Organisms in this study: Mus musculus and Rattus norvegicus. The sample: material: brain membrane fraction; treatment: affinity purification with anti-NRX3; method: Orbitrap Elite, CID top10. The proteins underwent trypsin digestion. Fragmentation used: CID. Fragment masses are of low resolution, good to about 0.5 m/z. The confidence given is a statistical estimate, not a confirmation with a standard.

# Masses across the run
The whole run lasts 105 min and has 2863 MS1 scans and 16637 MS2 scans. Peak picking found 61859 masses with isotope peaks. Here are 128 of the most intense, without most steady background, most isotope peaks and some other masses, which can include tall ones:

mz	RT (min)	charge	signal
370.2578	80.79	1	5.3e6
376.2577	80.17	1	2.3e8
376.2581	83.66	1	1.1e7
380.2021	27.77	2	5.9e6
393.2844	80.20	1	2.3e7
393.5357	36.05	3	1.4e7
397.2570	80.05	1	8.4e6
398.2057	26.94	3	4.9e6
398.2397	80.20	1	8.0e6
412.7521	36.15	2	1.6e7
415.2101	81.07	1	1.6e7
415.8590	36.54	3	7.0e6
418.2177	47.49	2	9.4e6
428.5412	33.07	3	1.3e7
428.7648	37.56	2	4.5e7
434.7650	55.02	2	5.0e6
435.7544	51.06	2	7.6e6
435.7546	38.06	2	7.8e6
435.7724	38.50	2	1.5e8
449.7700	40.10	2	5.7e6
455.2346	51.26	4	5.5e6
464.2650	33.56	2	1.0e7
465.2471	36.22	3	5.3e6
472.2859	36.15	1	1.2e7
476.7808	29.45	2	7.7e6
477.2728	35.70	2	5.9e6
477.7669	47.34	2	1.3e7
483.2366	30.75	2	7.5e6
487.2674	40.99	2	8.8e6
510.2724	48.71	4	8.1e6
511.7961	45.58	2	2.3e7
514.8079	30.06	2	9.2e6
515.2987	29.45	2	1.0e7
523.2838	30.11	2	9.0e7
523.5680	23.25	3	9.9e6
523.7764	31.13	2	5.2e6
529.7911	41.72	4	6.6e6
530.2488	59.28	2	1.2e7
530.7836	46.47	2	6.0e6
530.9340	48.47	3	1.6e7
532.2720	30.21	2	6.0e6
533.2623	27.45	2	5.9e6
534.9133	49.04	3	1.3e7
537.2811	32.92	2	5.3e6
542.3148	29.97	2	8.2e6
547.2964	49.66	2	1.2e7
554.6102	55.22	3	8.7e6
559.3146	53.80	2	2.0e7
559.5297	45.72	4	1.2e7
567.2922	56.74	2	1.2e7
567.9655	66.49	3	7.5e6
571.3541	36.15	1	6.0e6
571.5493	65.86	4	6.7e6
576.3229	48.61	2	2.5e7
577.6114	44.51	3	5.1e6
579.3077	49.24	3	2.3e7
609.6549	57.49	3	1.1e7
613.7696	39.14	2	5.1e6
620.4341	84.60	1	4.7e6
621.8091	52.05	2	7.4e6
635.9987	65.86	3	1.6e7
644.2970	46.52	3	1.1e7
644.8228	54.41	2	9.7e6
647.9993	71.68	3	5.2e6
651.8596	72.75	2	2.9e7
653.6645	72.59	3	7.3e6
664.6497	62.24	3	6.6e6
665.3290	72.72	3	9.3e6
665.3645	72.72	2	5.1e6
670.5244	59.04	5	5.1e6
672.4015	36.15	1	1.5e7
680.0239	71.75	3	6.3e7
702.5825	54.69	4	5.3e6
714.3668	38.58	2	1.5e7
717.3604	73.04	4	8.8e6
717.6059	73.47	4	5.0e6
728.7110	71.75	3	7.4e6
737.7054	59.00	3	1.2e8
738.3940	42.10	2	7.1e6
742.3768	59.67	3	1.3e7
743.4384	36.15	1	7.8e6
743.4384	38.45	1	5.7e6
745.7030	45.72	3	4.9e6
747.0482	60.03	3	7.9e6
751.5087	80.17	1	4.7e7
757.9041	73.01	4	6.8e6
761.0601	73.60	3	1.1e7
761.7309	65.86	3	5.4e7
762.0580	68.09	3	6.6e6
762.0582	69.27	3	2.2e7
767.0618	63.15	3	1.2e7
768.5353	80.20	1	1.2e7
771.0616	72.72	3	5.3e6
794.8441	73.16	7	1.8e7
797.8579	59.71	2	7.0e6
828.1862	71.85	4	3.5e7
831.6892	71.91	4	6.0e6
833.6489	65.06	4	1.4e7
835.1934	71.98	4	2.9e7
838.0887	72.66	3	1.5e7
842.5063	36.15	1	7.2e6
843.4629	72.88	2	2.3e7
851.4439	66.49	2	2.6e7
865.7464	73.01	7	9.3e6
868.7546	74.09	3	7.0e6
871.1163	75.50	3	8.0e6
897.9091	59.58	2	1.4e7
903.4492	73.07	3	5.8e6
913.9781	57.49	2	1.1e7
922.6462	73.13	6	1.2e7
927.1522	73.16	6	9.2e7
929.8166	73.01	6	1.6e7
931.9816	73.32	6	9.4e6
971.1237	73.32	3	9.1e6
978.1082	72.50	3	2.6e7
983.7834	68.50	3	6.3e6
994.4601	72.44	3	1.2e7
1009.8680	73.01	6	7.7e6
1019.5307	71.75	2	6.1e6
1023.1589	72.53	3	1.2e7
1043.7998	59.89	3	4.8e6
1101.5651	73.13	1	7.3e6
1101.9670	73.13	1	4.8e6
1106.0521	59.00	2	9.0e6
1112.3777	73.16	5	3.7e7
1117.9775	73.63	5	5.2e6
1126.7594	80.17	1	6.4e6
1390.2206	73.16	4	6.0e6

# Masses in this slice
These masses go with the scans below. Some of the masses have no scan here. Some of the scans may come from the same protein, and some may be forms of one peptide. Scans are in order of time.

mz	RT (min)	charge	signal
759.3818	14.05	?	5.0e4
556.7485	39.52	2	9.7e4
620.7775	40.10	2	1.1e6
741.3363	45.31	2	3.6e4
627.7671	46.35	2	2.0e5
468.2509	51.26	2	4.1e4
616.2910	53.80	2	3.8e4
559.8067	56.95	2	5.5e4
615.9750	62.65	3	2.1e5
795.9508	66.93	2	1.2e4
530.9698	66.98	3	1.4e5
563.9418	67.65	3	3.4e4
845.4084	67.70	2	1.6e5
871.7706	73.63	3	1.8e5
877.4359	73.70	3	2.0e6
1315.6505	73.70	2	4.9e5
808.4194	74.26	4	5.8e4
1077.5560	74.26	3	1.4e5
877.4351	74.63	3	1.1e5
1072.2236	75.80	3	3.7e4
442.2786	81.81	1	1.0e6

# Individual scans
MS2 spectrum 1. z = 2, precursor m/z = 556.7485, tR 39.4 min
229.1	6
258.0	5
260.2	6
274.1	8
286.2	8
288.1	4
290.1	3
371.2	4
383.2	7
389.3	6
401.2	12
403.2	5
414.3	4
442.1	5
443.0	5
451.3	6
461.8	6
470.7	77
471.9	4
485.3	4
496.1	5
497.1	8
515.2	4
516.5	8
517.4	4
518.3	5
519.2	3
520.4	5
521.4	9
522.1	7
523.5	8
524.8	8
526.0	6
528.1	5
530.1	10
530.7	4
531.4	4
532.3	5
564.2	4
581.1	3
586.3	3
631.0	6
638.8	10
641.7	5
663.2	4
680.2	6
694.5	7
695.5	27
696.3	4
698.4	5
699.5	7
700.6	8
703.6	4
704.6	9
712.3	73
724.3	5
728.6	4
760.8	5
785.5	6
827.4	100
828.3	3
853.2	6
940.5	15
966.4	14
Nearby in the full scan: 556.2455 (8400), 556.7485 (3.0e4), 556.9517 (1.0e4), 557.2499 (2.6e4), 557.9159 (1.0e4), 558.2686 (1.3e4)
Peaks accounted for: 827.4 is y6; 470.7 is y7++; 712.3 is y5; 940.5 is y7; 966.4 is b8; 401.2 is b4; 286.2 is b3; 383.2 is b4-H2O; 260.2 is y2; 389.3 is y3; 853.2 is b7; 532.3 is y4-NH3; 258.0 is a3; 724.3 is b6; 564.2 is b5; 371.2 is y3-H2O; 828.3 is y6 isotope
ID: GDIDYC(+57.02)ELK (confidence 0.99)
Protein: Neurexin-3 (Nrxn3, Q6P9K9)

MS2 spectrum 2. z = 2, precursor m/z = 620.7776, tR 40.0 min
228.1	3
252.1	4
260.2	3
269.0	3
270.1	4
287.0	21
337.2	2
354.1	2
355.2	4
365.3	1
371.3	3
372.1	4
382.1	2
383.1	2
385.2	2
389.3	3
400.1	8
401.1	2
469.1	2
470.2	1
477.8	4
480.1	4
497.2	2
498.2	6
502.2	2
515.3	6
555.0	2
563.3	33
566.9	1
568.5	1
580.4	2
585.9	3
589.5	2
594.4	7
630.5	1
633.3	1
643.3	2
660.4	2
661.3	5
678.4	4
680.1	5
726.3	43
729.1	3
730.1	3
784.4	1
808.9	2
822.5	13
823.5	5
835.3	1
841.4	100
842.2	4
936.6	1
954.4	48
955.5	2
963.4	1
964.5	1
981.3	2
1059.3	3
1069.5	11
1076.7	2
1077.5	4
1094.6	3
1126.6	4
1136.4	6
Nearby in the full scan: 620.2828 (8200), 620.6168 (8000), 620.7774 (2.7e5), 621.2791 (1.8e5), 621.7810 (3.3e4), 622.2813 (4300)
Peaks accounted for: 841.4 is y6; 954.4 is y7; 726.3 is y5; 563.3 is y4; 287.0 is b3; 1069.5 is y8; 400.1 is b4; 515.3 is b5; 498.2 is b5-NH3; 661.3 is b6-NH3; 270.1 is b3-NH3; 1077.5 is b9-NH3; 678.4 is b6; 842.2 is y6 isotope; 477.8 is y7++; 1126.6 is y9; 389.3 is y3; 269.0 is b3-H2O; 260.2 is y2; 371.3 is y3-H2O; 497.2 is b5-H2O; 401.1 is b4 isotope; 955.5 is y7 isotope
ID: NGDIDYC(+71.04)ELK (confidence 0.90)
Protein: Neurexin-3 (Nrxn3, Q6P9K9)

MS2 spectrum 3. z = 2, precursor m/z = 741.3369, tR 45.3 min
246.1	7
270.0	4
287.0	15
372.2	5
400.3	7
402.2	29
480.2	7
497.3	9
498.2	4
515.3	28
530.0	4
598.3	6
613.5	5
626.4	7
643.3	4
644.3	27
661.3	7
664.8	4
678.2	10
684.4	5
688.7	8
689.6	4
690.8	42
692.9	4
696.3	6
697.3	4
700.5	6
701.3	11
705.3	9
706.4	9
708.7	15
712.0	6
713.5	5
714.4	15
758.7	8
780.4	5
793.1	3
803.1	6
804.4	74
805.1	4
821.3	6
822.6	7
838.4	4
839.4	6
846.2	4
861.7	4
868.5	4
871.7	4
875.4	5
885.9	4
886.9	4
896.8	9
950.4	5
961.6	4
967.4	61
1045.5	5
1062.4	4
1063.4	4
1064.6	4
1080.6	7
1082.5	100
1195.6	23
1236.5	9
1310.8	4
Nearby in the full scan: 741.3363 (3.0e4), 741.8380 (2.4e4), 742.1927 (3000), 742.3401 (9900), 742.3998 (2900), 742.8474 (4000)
Against scan 2, the neutral mass is about 241.12 Da heavier. Recurring here: scan 2's b3, b4 and b6. Shifted by that mass, divided by the ion's charge: that scan's y4 to 804.4 (y6 here), y5 to 967.4 (y7 here), y6 to 1082.5 (y8 here), y7 to 1195.6 (y9 here), y7++ to 598.3 (y9++ here).
Peaks accounted for: 1082.5 is y8; 804.4 is y6; 967.4 is y7; 402.2 is y3; 515.3 is y4 or b5; 644.3 is y5; 1195.6 is y9; 287.0 is b3; 678.2 is b6; 1236.5 is b10; 497.3 is y4-H2O; 626.4 is y5-H2O; 246.1 is y2; 400.3 is b4; 598.3 is y9++; 821.3 is b7-NH3; 684.4 is y11++; 372.2 is a4; 1063.4 is b9-NH3; 838.4 is b7; 1062.4 is b9-H2O; 270.0 is b3-NH3
ID: NGDIDYC(+57.02)ELK(+27.99)AR (confidence 0.90)
Protein: Neurexin-3 (Nrxn3, Q6P9K9)

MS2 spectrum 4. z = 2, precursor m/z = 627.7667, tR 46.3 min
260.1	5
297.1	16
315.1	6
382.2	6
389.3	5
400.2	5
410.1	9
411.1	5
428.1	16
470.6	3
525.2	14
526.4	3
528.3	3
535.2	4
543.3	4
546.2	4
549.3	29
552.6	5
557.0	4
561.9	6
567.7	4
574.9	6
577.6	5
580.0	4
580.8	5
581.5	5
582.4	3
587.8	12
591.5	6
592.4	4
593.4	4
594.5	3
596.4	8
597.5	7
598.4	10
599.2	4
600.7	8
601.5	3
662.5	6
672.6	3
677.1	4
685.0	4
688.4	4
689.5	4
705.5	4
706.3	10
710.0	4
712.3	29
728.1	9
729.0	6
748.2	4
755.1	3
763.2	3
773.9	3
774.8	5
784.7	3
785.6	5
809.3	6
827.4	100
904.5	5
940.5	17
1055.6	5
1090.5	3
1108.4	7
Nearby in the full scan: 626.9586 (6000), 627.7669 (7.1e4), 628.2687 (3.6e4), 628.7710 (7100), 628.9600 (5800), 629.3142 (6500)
Compared with scan 1, this peptide measures about 142.04 Da heavier. The peaks in common include that scan's y2, y3, y5, y6 and y7. Shifted by that mass: scan 1's b3 to 428.1 (b4 here), b4 to 543.3 (b5 here), b5 to 706.3 (b6 here), b8 to 1108.4 (b9 here).
Peaks accounted for: 827.4 is y6; 712.3 is y5; 549.3 is y4; 940.5 is y7; 297.1 is b3-H2O; 428.1 is b4; 525.2 is b5-H2O; 706.3 is b6; 410.1 is b4-H2O; 1108.4 is b9; 809.3 is y6-H2O; 315.1 is b3; 400.2 is a4; 389.3 is y3; 260.1 is y2; 543.3 is b5; 1090.5 is b9-H2O; 528.3 is y8++; 526.4 is b5-H2O isotope
ID: (+27.99)-NGDIDYC(+57.02)ELK (confidence 0.85); another sequence or form (confidence 0.15)
Protein: Neurexin-3 (Nrxn3, Q6P9K9)

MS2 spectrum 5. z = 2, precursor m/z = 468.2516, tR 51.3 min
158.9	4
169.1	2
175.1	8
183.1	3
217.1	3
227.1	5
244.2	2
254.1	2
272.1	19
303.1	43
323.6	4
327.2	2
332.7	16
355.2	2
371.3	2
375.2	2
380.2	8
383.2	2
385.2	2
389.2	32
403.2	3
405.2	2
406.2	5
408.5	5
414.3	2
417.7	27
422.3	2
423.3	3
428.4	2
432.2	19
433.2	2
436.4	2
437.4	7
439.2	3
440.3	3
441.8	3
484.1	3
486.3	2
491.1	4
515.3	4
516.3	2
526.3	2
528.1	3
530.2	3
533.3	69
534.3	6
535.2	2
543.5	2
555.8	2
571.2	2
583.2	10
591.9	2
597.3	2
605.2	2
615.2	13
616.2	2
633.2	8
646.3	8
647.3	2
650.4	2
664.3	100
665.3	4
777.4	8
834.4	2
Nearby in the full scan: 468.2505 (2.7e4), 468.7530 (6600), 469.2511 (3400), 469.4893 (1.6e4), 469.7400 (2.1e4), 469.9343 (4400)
Peaks accounted for: 664.3 is y5; 533.3 is y4; 303.1 is y2; 389.2 is y6++; 417.7 is y7++; 432.2 is y3; 272.1 is b3; 332.7 is y5++; 615.2 is b6-H2O; 380.2 is y6-H2O++; 633.2 is b6; 175.1 is y1; 646.3 is y5-H2O; 777.4 is y6; 534.3 is y4 isotope; 665.3 is y5 isotope; 515.3 is y4-H2O; 158.9 is b2; 403.2 is b4; 254.1 is b3-H2O; 605.2 is a6; 834.4 is y7; 433.2 is y3 isotope; 375.2 is a4; 616.2 is b6-H2O isotope
ID: TGIMTEKR (confidence 0.99)
Protein: Neurexin-3 (Nrxn3, Q6P9K9)

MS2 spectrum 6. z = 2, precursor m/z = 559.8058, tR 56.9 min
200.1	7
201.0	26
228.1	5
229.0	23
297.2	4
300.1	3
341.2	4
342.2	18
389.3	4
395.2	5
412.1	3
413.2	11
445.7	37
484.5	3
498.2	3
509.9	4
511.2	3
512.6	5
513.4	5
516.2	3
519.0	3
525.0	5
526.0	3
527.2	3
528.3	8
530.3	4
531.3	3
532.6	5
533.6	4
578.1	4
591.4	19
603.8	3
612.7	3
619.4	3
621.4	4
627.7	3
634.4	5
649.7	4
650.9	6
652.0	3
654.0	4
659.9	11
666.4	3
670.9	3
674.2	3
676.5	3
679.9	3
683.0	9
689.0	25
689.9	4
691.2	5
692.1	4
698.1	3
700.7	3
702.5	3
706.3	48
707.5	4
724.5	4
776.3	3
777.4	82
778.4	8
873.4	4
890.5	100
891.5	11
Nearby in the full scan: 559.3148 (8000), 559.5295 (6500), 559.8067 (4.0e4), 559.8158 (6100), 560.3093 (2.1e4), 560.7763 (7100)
Peaks accounted for: 890.5 is y8; 777.4 is y7; 706.3 is y6; 445.7 is y8++; 201.0 is a2; 229.0 is b2; 591.4 is y5; 342.2 is b3; 891.5 is y8 isotope; 413.2 is b4; 778.4 is y7 isotope; 528.3 is b5; 707.5 is y6 isotope; 873.4 is y8-NH3; 724.5 is b7
ID: N(+0.98)IIADPVTFK (confidence 0.98)
Protein: Neurexin-3 (Nrxn3, Q6P9K9) (or a close relative)

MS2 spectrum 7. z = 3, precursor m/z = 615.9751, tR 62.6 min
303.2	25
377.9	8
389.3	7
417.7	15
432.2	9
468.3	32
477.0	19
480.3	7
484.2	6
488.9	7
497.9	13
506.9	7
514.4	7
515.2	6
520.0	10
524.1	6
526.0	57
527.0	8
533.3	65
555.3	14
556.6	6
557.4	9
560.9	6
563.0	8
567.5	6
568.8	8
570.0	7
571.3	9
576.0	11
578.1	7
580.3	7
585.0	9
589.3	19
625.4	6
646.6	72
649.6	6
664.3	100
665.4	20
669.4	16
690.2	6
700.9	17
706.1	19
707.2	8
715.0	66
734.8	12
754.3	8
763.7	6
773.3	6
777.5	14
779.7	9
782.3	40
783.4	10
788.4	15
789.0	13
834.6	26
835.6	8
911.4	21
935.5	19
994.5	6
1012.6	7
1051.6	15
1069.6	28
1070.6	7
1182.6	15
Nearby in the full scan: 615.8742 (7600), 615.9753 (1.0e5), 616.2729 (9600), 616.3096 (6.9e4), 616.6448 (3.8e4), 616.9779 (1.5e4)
Against scan 5, the neutral mass is about 910.41 Da heavier. Recurring here: that scan's y2, y3, y4, y5, y6, y6++, y7 and y7++. Shifted by that mass: scan 5's b2 to 1069.6 (b9 here), b3 to 1182.6 (b10 here).
Peaks accounted for: 664.3 is y5; 646.6 is y11++; 715.0 is y12++; 533.3 is y4; 526.0 is y13+++; 782.3 is b6; 468.3 is y8++; 1069.6 is b9; 834.6 is y7; 303.2 is y2; 911.4 is b7; 665.4 is y5 isotope; 935.5 is y8; 589.3 is y10++; 477.0 is y12+++; 706.1 is y12-H2O++; 669.4 is b5; 788.4 is y13++; 417.7 is y7++; 1182.6 is b10; 555.3 is b4; 777.5 is y6; 497.9 is b8-H2O++; 783.4 is b6 isotope; 432.2 is y3; 835.6 is y7 isotope; 1070.6 is b9 isotope; 389.3 is y6++; 506.9 is b8++; 580.3 is y10-H2O++; 1012.6 is b8; 994.5 is b8-H2O
ID: (+27.99)-LEFHNIETGIMTEKR (confidence 0.90)
Protein: Neurexin-3 (Nrxn3, Q6P9K9)

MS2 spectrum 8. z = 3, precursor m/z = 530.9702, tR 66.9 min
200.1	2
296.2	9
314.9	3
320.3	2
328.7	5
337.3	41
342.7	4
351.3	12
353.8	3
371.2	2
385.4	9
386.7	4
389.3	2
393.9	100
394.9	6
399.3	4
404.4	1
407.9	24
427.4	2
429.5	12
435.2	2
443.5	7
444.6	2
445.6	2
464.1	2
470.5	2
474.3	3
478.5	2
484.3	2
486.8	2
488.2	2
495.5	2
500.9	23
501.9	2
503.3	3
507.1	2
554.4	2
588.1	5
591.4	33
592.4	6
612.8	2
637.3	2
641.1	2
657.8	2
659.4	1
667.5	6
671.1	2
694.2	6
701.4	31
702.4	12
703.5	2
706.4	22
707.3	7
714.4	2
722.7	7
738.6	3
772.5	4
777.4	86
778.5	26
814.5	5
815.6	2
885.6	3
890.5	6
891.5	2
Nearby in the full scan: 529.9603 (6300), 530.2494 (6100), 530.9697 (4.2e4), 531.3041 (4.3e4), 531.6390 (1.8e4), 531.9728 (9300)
Compared with scan 6, the neutral mass is about 472.29 Da heavier. Recurring here: scan 6's y5, y6, y7 and y8. Shifted by that mass: that scan's b2 to 701.4 (b6 here), b3 to 814.5 (b7 here), b4 to 885.6 (b8 here).
Peaks accounted for: 777.4 is y7; 591.4 is y5; 701.4 is b6; 778.5 is y7 isotope; 407.9 is b7++; 500.9 is b9++; 706.4 is y6; 351.3 is b6++; 702.4 is b6 isotope; 296.2 is y5++; 707.3 is y6 isotope; 443.5 is b8++; 592.4 is y5 isotope; 890.5 is y8; 694.2 is y12++; 814.5 is b7; 353.8 is y6++; 474.3 is b4; 885.6 is b8; 815.6 is b7 isotope; 891.5 is y8 isotope
ID: FGLRNIIADPVTFK (confidence 0.99)
Protein: Neurexin-3 (Nrxn3, Q6P9K9)

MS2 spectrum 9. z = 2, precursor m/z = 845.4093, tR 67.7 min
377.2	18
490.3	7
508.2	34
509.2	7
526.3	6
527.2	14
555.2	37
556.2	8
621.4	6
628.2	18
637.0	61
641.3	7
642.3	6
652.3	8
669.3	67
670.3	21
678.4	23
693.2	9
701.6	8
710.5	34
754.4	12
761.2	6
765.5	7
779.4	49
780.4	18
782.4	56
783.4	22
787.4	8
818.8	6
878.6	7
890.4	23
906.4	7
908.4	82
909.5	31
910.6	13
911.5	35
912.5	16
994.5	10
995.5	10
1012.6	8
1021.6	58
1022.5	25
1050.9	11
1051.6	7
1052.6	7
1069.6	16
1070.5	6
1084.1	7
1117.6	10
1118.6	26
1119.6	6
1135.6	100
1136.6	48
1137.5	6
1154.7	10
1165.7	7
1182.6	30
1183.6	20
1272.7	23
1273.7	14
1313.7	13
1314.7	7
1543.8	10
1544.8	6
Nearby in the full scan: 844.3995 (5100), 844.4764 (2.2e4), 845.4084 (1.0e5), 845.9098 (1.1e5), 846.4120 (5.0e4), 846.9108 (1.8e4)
Relative to scan 7, this peptide measures about 156.10 Da lighter. Shared peaks include scan 7's b4, b5, b6, b7, b8, b9 and b10. Shifted by that mass: scan 7's y4 to 377.2 (y3 here), y5 to 508.2 (y4 here), y6 to 621.4 (y5 here), y7 to 678.4 (y6 here), y8 to 779.4 (y7 here).
Peaks accounted for: 1135.6 is y10; 908.4 is y8; 669.3 is b5; 637.0 is y11++; 1021.6 is y9; 782.4 is b6; 779.4 is y7; 1136.6 is y10 isotope; 555.2 is b4; 911.5 is b7; 508.2 is y4; 710.5 is y12++; 909.5 is y8 isotope; 1182.6 is b10; 1022.5 is y9 isotope; 890.4 is y8-H2O; 1272.7 is y11; 678.4 is y6; 783.4 is b6 isotope; 670.3 is b5 isotope; 1183.6 is b10 isotope; 377.2 is y3; 780.4 is y7 isotope; 1069.6 is b9; 912.5 is b7 isotope; 527.2 is a4; 1273.7 is y11 isotope; 1313.7 is b11; 754.4 is a6; 1117.6 is y10-H2O; 994.5 is b8-H2O; 1543.8 is b13; 1012.6 is b8; 652.3 is b5-NH3; 556.2 is b4 isotope; 1051.6 is b9-H2O; 490.3 is y4-H2O; 509.2 is y4 isotope; 1165.7 is b10-NH3; 641.3 is a5; 1314.7 is b11 isotope; 1544.8 is b13 isotope; 621.4 is y5; 1070.5 is b9 isotope
ID: (+27.99)-LEFHNIETGIMTEK (confidence 0.85); another sequence or form (confidence 0.15)
Protein: Neurexin-3 (Nrxn3, Q6P9K9)

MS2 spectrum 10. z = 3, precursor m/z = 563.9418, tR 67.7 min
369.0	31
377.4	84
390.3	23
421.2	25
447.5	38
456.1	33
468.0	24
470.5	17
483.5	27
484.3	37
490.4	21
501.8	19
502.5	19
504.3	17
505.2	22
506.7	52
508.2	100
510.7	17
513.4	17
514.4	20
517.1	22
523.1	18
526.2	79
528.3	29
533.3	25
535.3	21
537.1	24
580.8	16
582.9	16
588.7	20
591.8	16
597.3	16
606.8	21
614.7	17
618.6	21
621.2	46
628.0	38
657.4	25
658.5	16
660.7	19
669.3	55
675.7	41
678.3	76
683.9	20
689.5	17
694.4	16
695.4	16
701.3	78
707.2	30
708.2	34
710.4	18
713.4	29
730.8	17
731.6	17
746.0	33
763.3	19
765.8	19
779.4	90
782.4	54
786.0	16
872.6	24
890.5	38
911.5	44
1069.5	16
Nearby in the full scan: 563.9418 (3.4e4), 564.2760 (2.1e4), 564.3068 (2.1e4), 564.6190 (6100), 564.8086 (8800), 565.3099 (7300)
The same neutral mass as scan 9, in a different charge state and at about the same time. Recurring here: scan 9's b7, b9, y3, y4, y5, y6, y7 and y12++.
Peaks accounted for: 508.2 is y4; 779.4 is y7; 377.4 is y3; 678.3 is y6; 669.3 is b5; 782.4 is b6; 506.7 is b8++; 621.2 is y5; 911.5 is b7; 708.2 is b12++; 456.1 is b7++; 657.4 is b11++; 390.3 is y7++ or a3; 535.3 is b9++; 710.4 is y12++; 1069.5 is b9; 591.8 is b10++
ID: (+27.99)-LEFHNIETGIMTEK (confidence 0.80); another sequence or form (confidence 0.20)
Protein: Neurexin-3 (Nrxn3, Q6P9K9), if the peptide is right

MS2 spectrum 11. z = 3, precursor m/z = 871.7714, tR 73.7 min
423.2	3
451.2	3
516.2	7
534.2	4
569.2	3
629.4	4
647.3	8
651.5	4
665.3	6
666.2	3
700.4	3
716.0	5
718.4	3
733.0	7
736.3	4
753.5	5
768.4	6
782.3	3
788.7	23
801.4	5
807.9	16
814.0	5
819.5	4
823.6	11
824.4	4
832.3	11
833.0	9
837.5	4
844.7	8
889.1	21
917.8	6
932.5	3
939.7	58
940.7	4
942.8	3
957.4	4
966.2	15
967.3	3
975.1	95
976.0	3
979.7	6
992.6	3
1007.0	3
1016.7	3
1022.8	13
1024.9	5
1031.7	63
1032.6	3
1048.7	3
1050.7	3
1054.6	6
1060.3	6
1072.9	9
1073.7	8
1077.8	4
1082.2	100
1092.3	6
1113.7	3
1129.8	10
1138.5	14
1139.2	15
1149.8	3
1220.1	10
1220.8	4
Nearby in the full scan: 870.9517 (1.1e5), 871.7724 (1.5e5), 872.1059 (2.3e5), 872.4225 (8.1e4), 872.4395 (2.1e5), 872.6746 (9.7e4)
Peaks accounted for: 1082.2 is y18++; 975.1 is y16++; 1031.7 is y17++; 939.7 is y15++; 889.1 is y14++; 807.9 is y20-H2O+++; 966.2 is y16-H2O++ or y7; 1138.5 is y19++; 1022.8 is y17-H2O++ or b18++; 823.6 is y13-H2O++; 832.3 is y13++; 1220.1 is y20++; 1129.8 is y19-H2O++; 647.3 is b6-H2O; 733.0 is y11++; 665.3 is b6; 768.4 is y12++; 534.2 is b5-H2O; 736.3 is b7; 837.5 is b8; 451.2 is b4; 932.5 is b9-H2O; 718.4 is b7-H2O; 569.2 is y4; 666.2 is b6 isotope; 1113.7 is y8
ID: SSYLTLATLQAYTSM(+15.99)HLFFQFK (confidence 0.99)
Protein: Neurexin-3 (Nrxn3, Q6P9K9)

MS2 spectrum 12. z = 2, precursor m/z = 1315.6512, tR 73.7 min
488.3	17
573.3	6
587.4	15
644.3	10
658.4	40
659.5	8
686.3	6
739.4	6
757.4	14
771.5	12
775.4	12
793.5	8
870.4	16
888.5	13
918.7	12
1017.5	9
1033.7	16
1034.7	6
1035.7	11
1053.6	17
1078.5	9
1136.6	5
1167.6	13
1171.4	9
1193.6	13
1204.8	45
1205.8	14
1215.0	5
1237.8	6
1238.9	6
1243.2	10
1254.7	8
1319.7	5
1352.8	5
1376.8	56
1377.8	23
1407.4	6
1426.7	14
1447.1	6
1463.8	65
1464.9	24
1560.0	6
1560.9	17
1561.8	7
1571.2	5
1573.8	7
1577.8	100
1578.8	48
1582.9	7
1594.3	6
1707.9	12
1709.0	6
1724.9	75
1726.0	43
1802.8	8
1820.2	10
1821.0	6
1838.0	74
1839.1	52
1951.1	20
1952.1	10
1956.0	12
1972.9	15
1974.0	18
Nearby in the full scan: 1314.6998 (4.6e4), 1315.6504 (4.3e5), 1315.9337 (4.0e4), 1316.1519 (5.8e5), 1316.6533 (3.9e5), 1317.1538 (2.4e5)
Peaks accounted for: 1577.8 is y15; 1724.9 is y16; 1838.0 is y17; 1463.8 is y14; 1376.8 is y13; 1839.1 is y17 isotope; 1578.8 is y15 isotope; 1204.8 is y11; 1726.0 is y16 isotope; 658.4 is y6; 1464.9 is y14 isotope; 1377.8 is y13 isotope; 1951.1 is y18; 1974.0 is b19 isotope; 488.3 is y4; 1560.9 is y15-NH3; 1053.6 is b10; 1033.7 is y9; 587.4 is y5; 1972.9 is b19; 1426.7 is b14; 1205.8 is y11 isotope; 1167.6 is b11; 888.5 is b9-H2O; 775.4 is b8-H2O; 1956.0 is b19-NH3; 771.5 is y7; 1707.9 is y16-NH3; 918.7 is y8; 1035.7 is b10-H2O; 1952.1 is y18 isotope; 1171.4 is y22++; 1078.5 is y20++; 1254.7 is b12; 793.5 is b8; 659.5 is y6 isotope; 1561.8 is y15-NH3 isotope; 1034.7 is y9 isotope; 1709.0 is y16-NH3 isotope; 1319.7 is y12; 1215.0 is y23++
ID: TTSADGFILFNSGDGNDFIAVELVK (confidence 0.99)
Protein: Neurexin-3 (Nrxn3, Q6P9K9)

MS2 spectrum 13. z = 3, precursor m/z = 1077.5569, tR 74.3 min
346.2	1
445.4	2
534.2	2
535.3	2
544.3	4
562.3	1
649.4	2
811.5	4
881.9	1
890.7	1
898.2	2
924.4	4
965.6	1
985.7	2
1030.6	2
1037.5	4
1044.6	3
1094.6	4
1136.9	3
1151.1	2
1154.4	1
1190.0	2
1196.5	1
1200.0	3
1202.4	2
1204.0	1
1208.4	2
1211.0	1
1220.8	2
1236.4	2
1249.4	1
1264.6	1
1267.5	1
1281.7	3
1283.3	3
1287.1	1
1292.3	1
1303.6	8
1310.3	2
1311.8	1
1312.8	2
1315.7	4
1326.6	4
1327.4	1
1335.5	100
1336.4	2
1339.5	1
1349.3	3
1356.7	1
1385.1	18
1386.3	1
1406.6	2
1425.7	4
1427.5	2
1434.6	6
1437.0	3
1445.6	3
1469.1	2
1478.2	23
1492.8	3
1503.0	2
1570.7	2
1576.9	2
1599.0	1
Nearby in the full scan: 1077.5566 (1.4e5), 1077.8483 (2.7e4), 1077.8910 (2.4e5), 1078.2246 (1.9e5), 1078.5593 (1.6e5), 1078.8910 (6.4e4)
Peaks accounted for: 1335.5 is y23++; 1478.2 is y26++; 1385.1 is y24++; 1434.6 is y25++; 1037.5 is y8; 811.5 is y6; 544.3 is b5-H2O; 924.4 is y7; 1094.6 is y9; 1200.0 is y20++; 1283.3 is b23-H2O++; 535.3 is y4; 445.4 is b4-H2O
ID: YISVVPSSFIGHLQSLM(+15.99)FNGLLYIDLC(+57.02)K (confidence 0.98)
Protein: Neurexin-3 (Nrxn3, Q6P9K9)

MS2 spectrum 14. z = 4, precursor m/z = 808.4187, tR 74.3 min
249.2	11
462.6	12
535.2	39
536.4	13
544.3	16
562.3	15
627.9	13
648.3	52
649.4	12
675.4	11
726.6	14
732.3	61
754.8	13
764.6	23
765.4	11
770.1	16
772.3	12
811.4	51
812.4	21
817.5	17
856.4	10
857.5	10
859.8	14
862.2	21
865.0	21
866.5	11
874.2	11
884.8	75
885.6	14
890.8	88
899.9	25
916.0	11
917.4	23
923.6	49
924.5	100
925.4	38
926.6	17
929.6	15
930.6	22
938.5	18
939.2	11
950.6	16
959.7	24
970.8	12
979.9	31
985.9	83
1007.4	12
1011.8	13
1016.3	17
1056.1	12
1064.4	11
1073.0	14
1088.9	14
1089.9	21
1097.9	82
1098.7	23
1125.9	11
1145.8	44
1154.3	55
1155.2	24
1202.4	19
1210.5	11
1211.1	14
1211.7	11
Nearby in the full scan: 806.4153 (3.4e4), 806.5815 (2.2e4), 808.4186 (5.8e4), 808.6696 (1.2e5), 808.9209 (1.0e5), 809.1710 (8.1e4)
Same neutral mass as scan 13, at another charge and at about the same time. Recurring here: that scan's y4, y6 and y7.
Peaks accounted for: 924.5 is y7; 890.8 is y23+++; 985.9 is y26+++; 1097.9 is b20++; 1154.3 is b21++; 648.3 is y5; 811.4 is y6; 923.6 is y24+++; 535.2 is y4; 925.4 is y7 isotope; 865.0 is b16++; 812.4 is y6 isotope; 938.5 is b17++; 544.3 is b5-H2O; 929.6 is b17-H2O++; 562.3 is b5; 1211.1 is b22++; 536.4 is y4 isotope; 649.4 is y5 isotope; 916.0 is y15++; 249.2 is a2
ID: YISVVPSSFIGHLQSLM(+15.99)FNGLLYIDLC(+57.02)K (confidence 0.99)
Protein: Neurexin-3 (Nrxn3, Q6P9K9)

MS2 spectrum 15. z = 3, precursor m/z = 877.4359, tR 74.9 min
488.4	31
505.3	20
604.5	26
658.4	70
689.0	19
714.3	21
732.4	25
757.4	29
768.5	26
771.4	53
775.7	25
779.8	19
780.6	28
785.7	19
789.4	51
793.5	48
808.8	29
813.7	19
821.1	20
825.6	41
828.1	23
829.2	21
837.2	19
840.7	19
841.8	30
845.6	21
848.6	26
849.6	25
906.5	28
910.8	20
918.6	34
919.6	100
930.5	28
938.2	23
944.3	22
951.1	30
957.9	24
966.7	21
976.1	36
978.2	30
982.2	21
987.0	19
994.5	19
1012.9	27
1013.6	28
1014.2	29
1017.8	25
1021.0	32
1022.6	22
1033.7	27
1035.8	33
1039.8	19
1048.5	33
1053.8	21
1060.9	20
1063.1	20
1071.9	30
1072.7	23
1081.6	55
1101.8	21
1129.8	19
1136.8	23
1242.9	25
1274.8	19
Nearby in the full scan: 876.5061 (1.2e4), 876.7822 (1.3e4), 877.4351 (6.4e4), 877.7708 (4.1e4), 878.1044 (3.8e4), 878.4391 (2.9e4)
Same neutral mass as scan 12, in a different charge state. Recurring here: scan 12's b8, y4, y6, y7, y8 and y9.
Peaks accounted for: 919.6 is y17++; 658.4 is y6; 771.4 is y7; 789.4 is y15++; 793.5 is b8; 976.1 is y18++; 918.6 is y8; 488.4 is y4; 978.2 is b19-H2O++; 1071.9 is b21++; 1013.6 is b20-H2O++; 930.5 is b18++; 906.5 is b9; 1033.7 is y9; 1242.9 is b24++; 732.4 is y14++; 1136.8 is b22++; 1022.6 is b20++; 1063.1 is b21-H2O++; 987.0 is b19++; 689.0 is y13++
ID: TTSADGFILFNSGDGNDFIAVELVK (confidence 0.90)
Protein: Neurexin-3 (Nrxn3, Q6P9K9)

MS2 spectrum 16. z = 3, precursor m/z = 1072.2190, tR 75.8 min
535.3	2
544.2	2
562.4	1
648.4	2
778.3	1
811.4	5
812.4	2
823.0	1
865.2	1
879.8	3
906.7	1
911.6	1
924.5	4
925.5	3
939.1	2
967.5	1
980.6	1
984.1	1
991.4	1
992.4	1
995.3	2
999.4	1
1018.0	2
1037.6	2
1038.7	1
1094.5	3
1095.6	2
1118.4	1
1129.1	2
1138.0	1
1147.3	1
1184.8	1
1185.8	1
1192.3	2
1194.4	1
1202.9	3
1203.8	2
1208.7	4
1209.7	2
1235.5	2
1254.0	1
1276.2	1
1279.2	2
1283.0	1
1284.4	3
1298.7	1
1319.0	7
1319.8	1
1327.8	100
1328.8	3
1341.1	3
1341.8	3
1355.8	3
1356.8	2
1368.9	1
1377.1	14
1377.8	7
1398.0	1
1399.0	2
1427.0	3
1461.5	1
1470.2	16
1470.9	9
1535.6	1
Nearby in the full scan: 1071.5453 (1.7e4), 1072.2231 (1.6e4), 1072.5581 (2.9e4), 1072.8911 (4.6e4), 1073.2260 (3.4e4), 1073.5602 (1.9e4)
Against scan 14, the neutral mass is about 16.01 Da lighter. Recurring here: scan 14's y4, y6 and y7. Shifted by that mass, divided by the ion's charge: scan 14's b22++ to 1202.9.
Peaks accounted for: 1470.2 is y26++; 1377.1 is y24++; 811.4 is y6; 924.5 is y7; 1208.7 is y10; 1355.8 is y11; 925.5 is y7 isotope; 1284.4 is b23++; 1202.9 is b22++; 535.3 is y4; 812.4 is y6 isotope; 1209.7 is y10 isotope; 1356.8 is y11 isotope
ID: YISVVPSSFIGHLQSLMFNGLLYIDLC(+57.02)K (confidence 0.90)
Protein: Neurexin-3 (Nrxn3, Q6P9K9)

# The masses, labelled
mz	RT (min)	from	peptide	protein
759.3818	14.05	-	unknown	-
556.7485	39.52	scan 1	GDIDYC(+57.02)ELK	Nrxn3
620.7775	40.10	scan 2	NGDIDYC(+71.04)ELK	Nrxn3
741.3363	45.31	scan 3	NGDIDYC(+57.02)ELK(+27.99)AR	Nrxn3
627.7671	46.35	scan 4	(+27.99)-NGDIDYC(+57.02)ELK	Nrxn3
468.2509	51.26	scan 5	TGIMTEKR	Nrxn3
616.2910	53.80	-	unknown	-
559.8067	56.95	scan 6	N(+0.98)IIADPVTFK	Nrxn3 (or a close relative)
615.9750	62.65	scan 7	(+27.99)-LEFHNIETGIMTEKR	Nrxn3
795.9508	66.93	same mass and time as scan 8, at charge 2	FGLRNIIADPVTFK	Nrxn3
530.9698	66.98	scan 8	FGLRNIIADPVTFK	Nrxn3
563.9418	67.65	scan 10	(+27.99)-LEFHNIETGIMTEK (uncertain)	Nrxn3, if the peptide is right
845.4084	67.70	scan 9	(+27.99)-LEFHNIETGIMTEK	Nrxn3
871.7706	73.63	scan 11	SSYLTLATLQAYTSM(+15.99)HLFFQFK	Nrxn3
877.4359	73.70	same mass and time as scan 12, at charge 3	TTSADGFILFNSGDGNDFIAVELVK	Nrxn3
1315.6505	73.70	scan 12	TTSADGFILFNSGDGNDFIAVELVK	Nrxn3
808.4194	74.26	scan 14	YISVVPSSFIGHLQSLM(+15.99)FNGLLYIDLC(+57.02)K	Nrxn3
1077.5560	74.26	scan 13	YISVVPSSFIGHLQSLM(+15.99)FNGLLYIDLC(+57.02)K	Nrxn3
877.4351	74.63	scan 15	TTSADGFILFNSGDGNDFIAVELVK	Nrxn3
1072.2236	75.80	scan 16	YISVVPSSFIGHLQSLMFNGLLYIDLC(+57.02)K	Nrxn3
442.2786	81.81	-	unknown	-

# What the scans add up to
- Scans 1, 2, 3, 4, 5, 6, 7, 8, 9, 11, 12, 13, 14, 15 and 16: 11 peptides of Neurexin-3 (Nrxn3, Q6P9K9). These scans cover residues 808-876 and 879-925 of its 1571 residues. 1 of the peptides could also come from a close relative. Scan 10 may belong here too.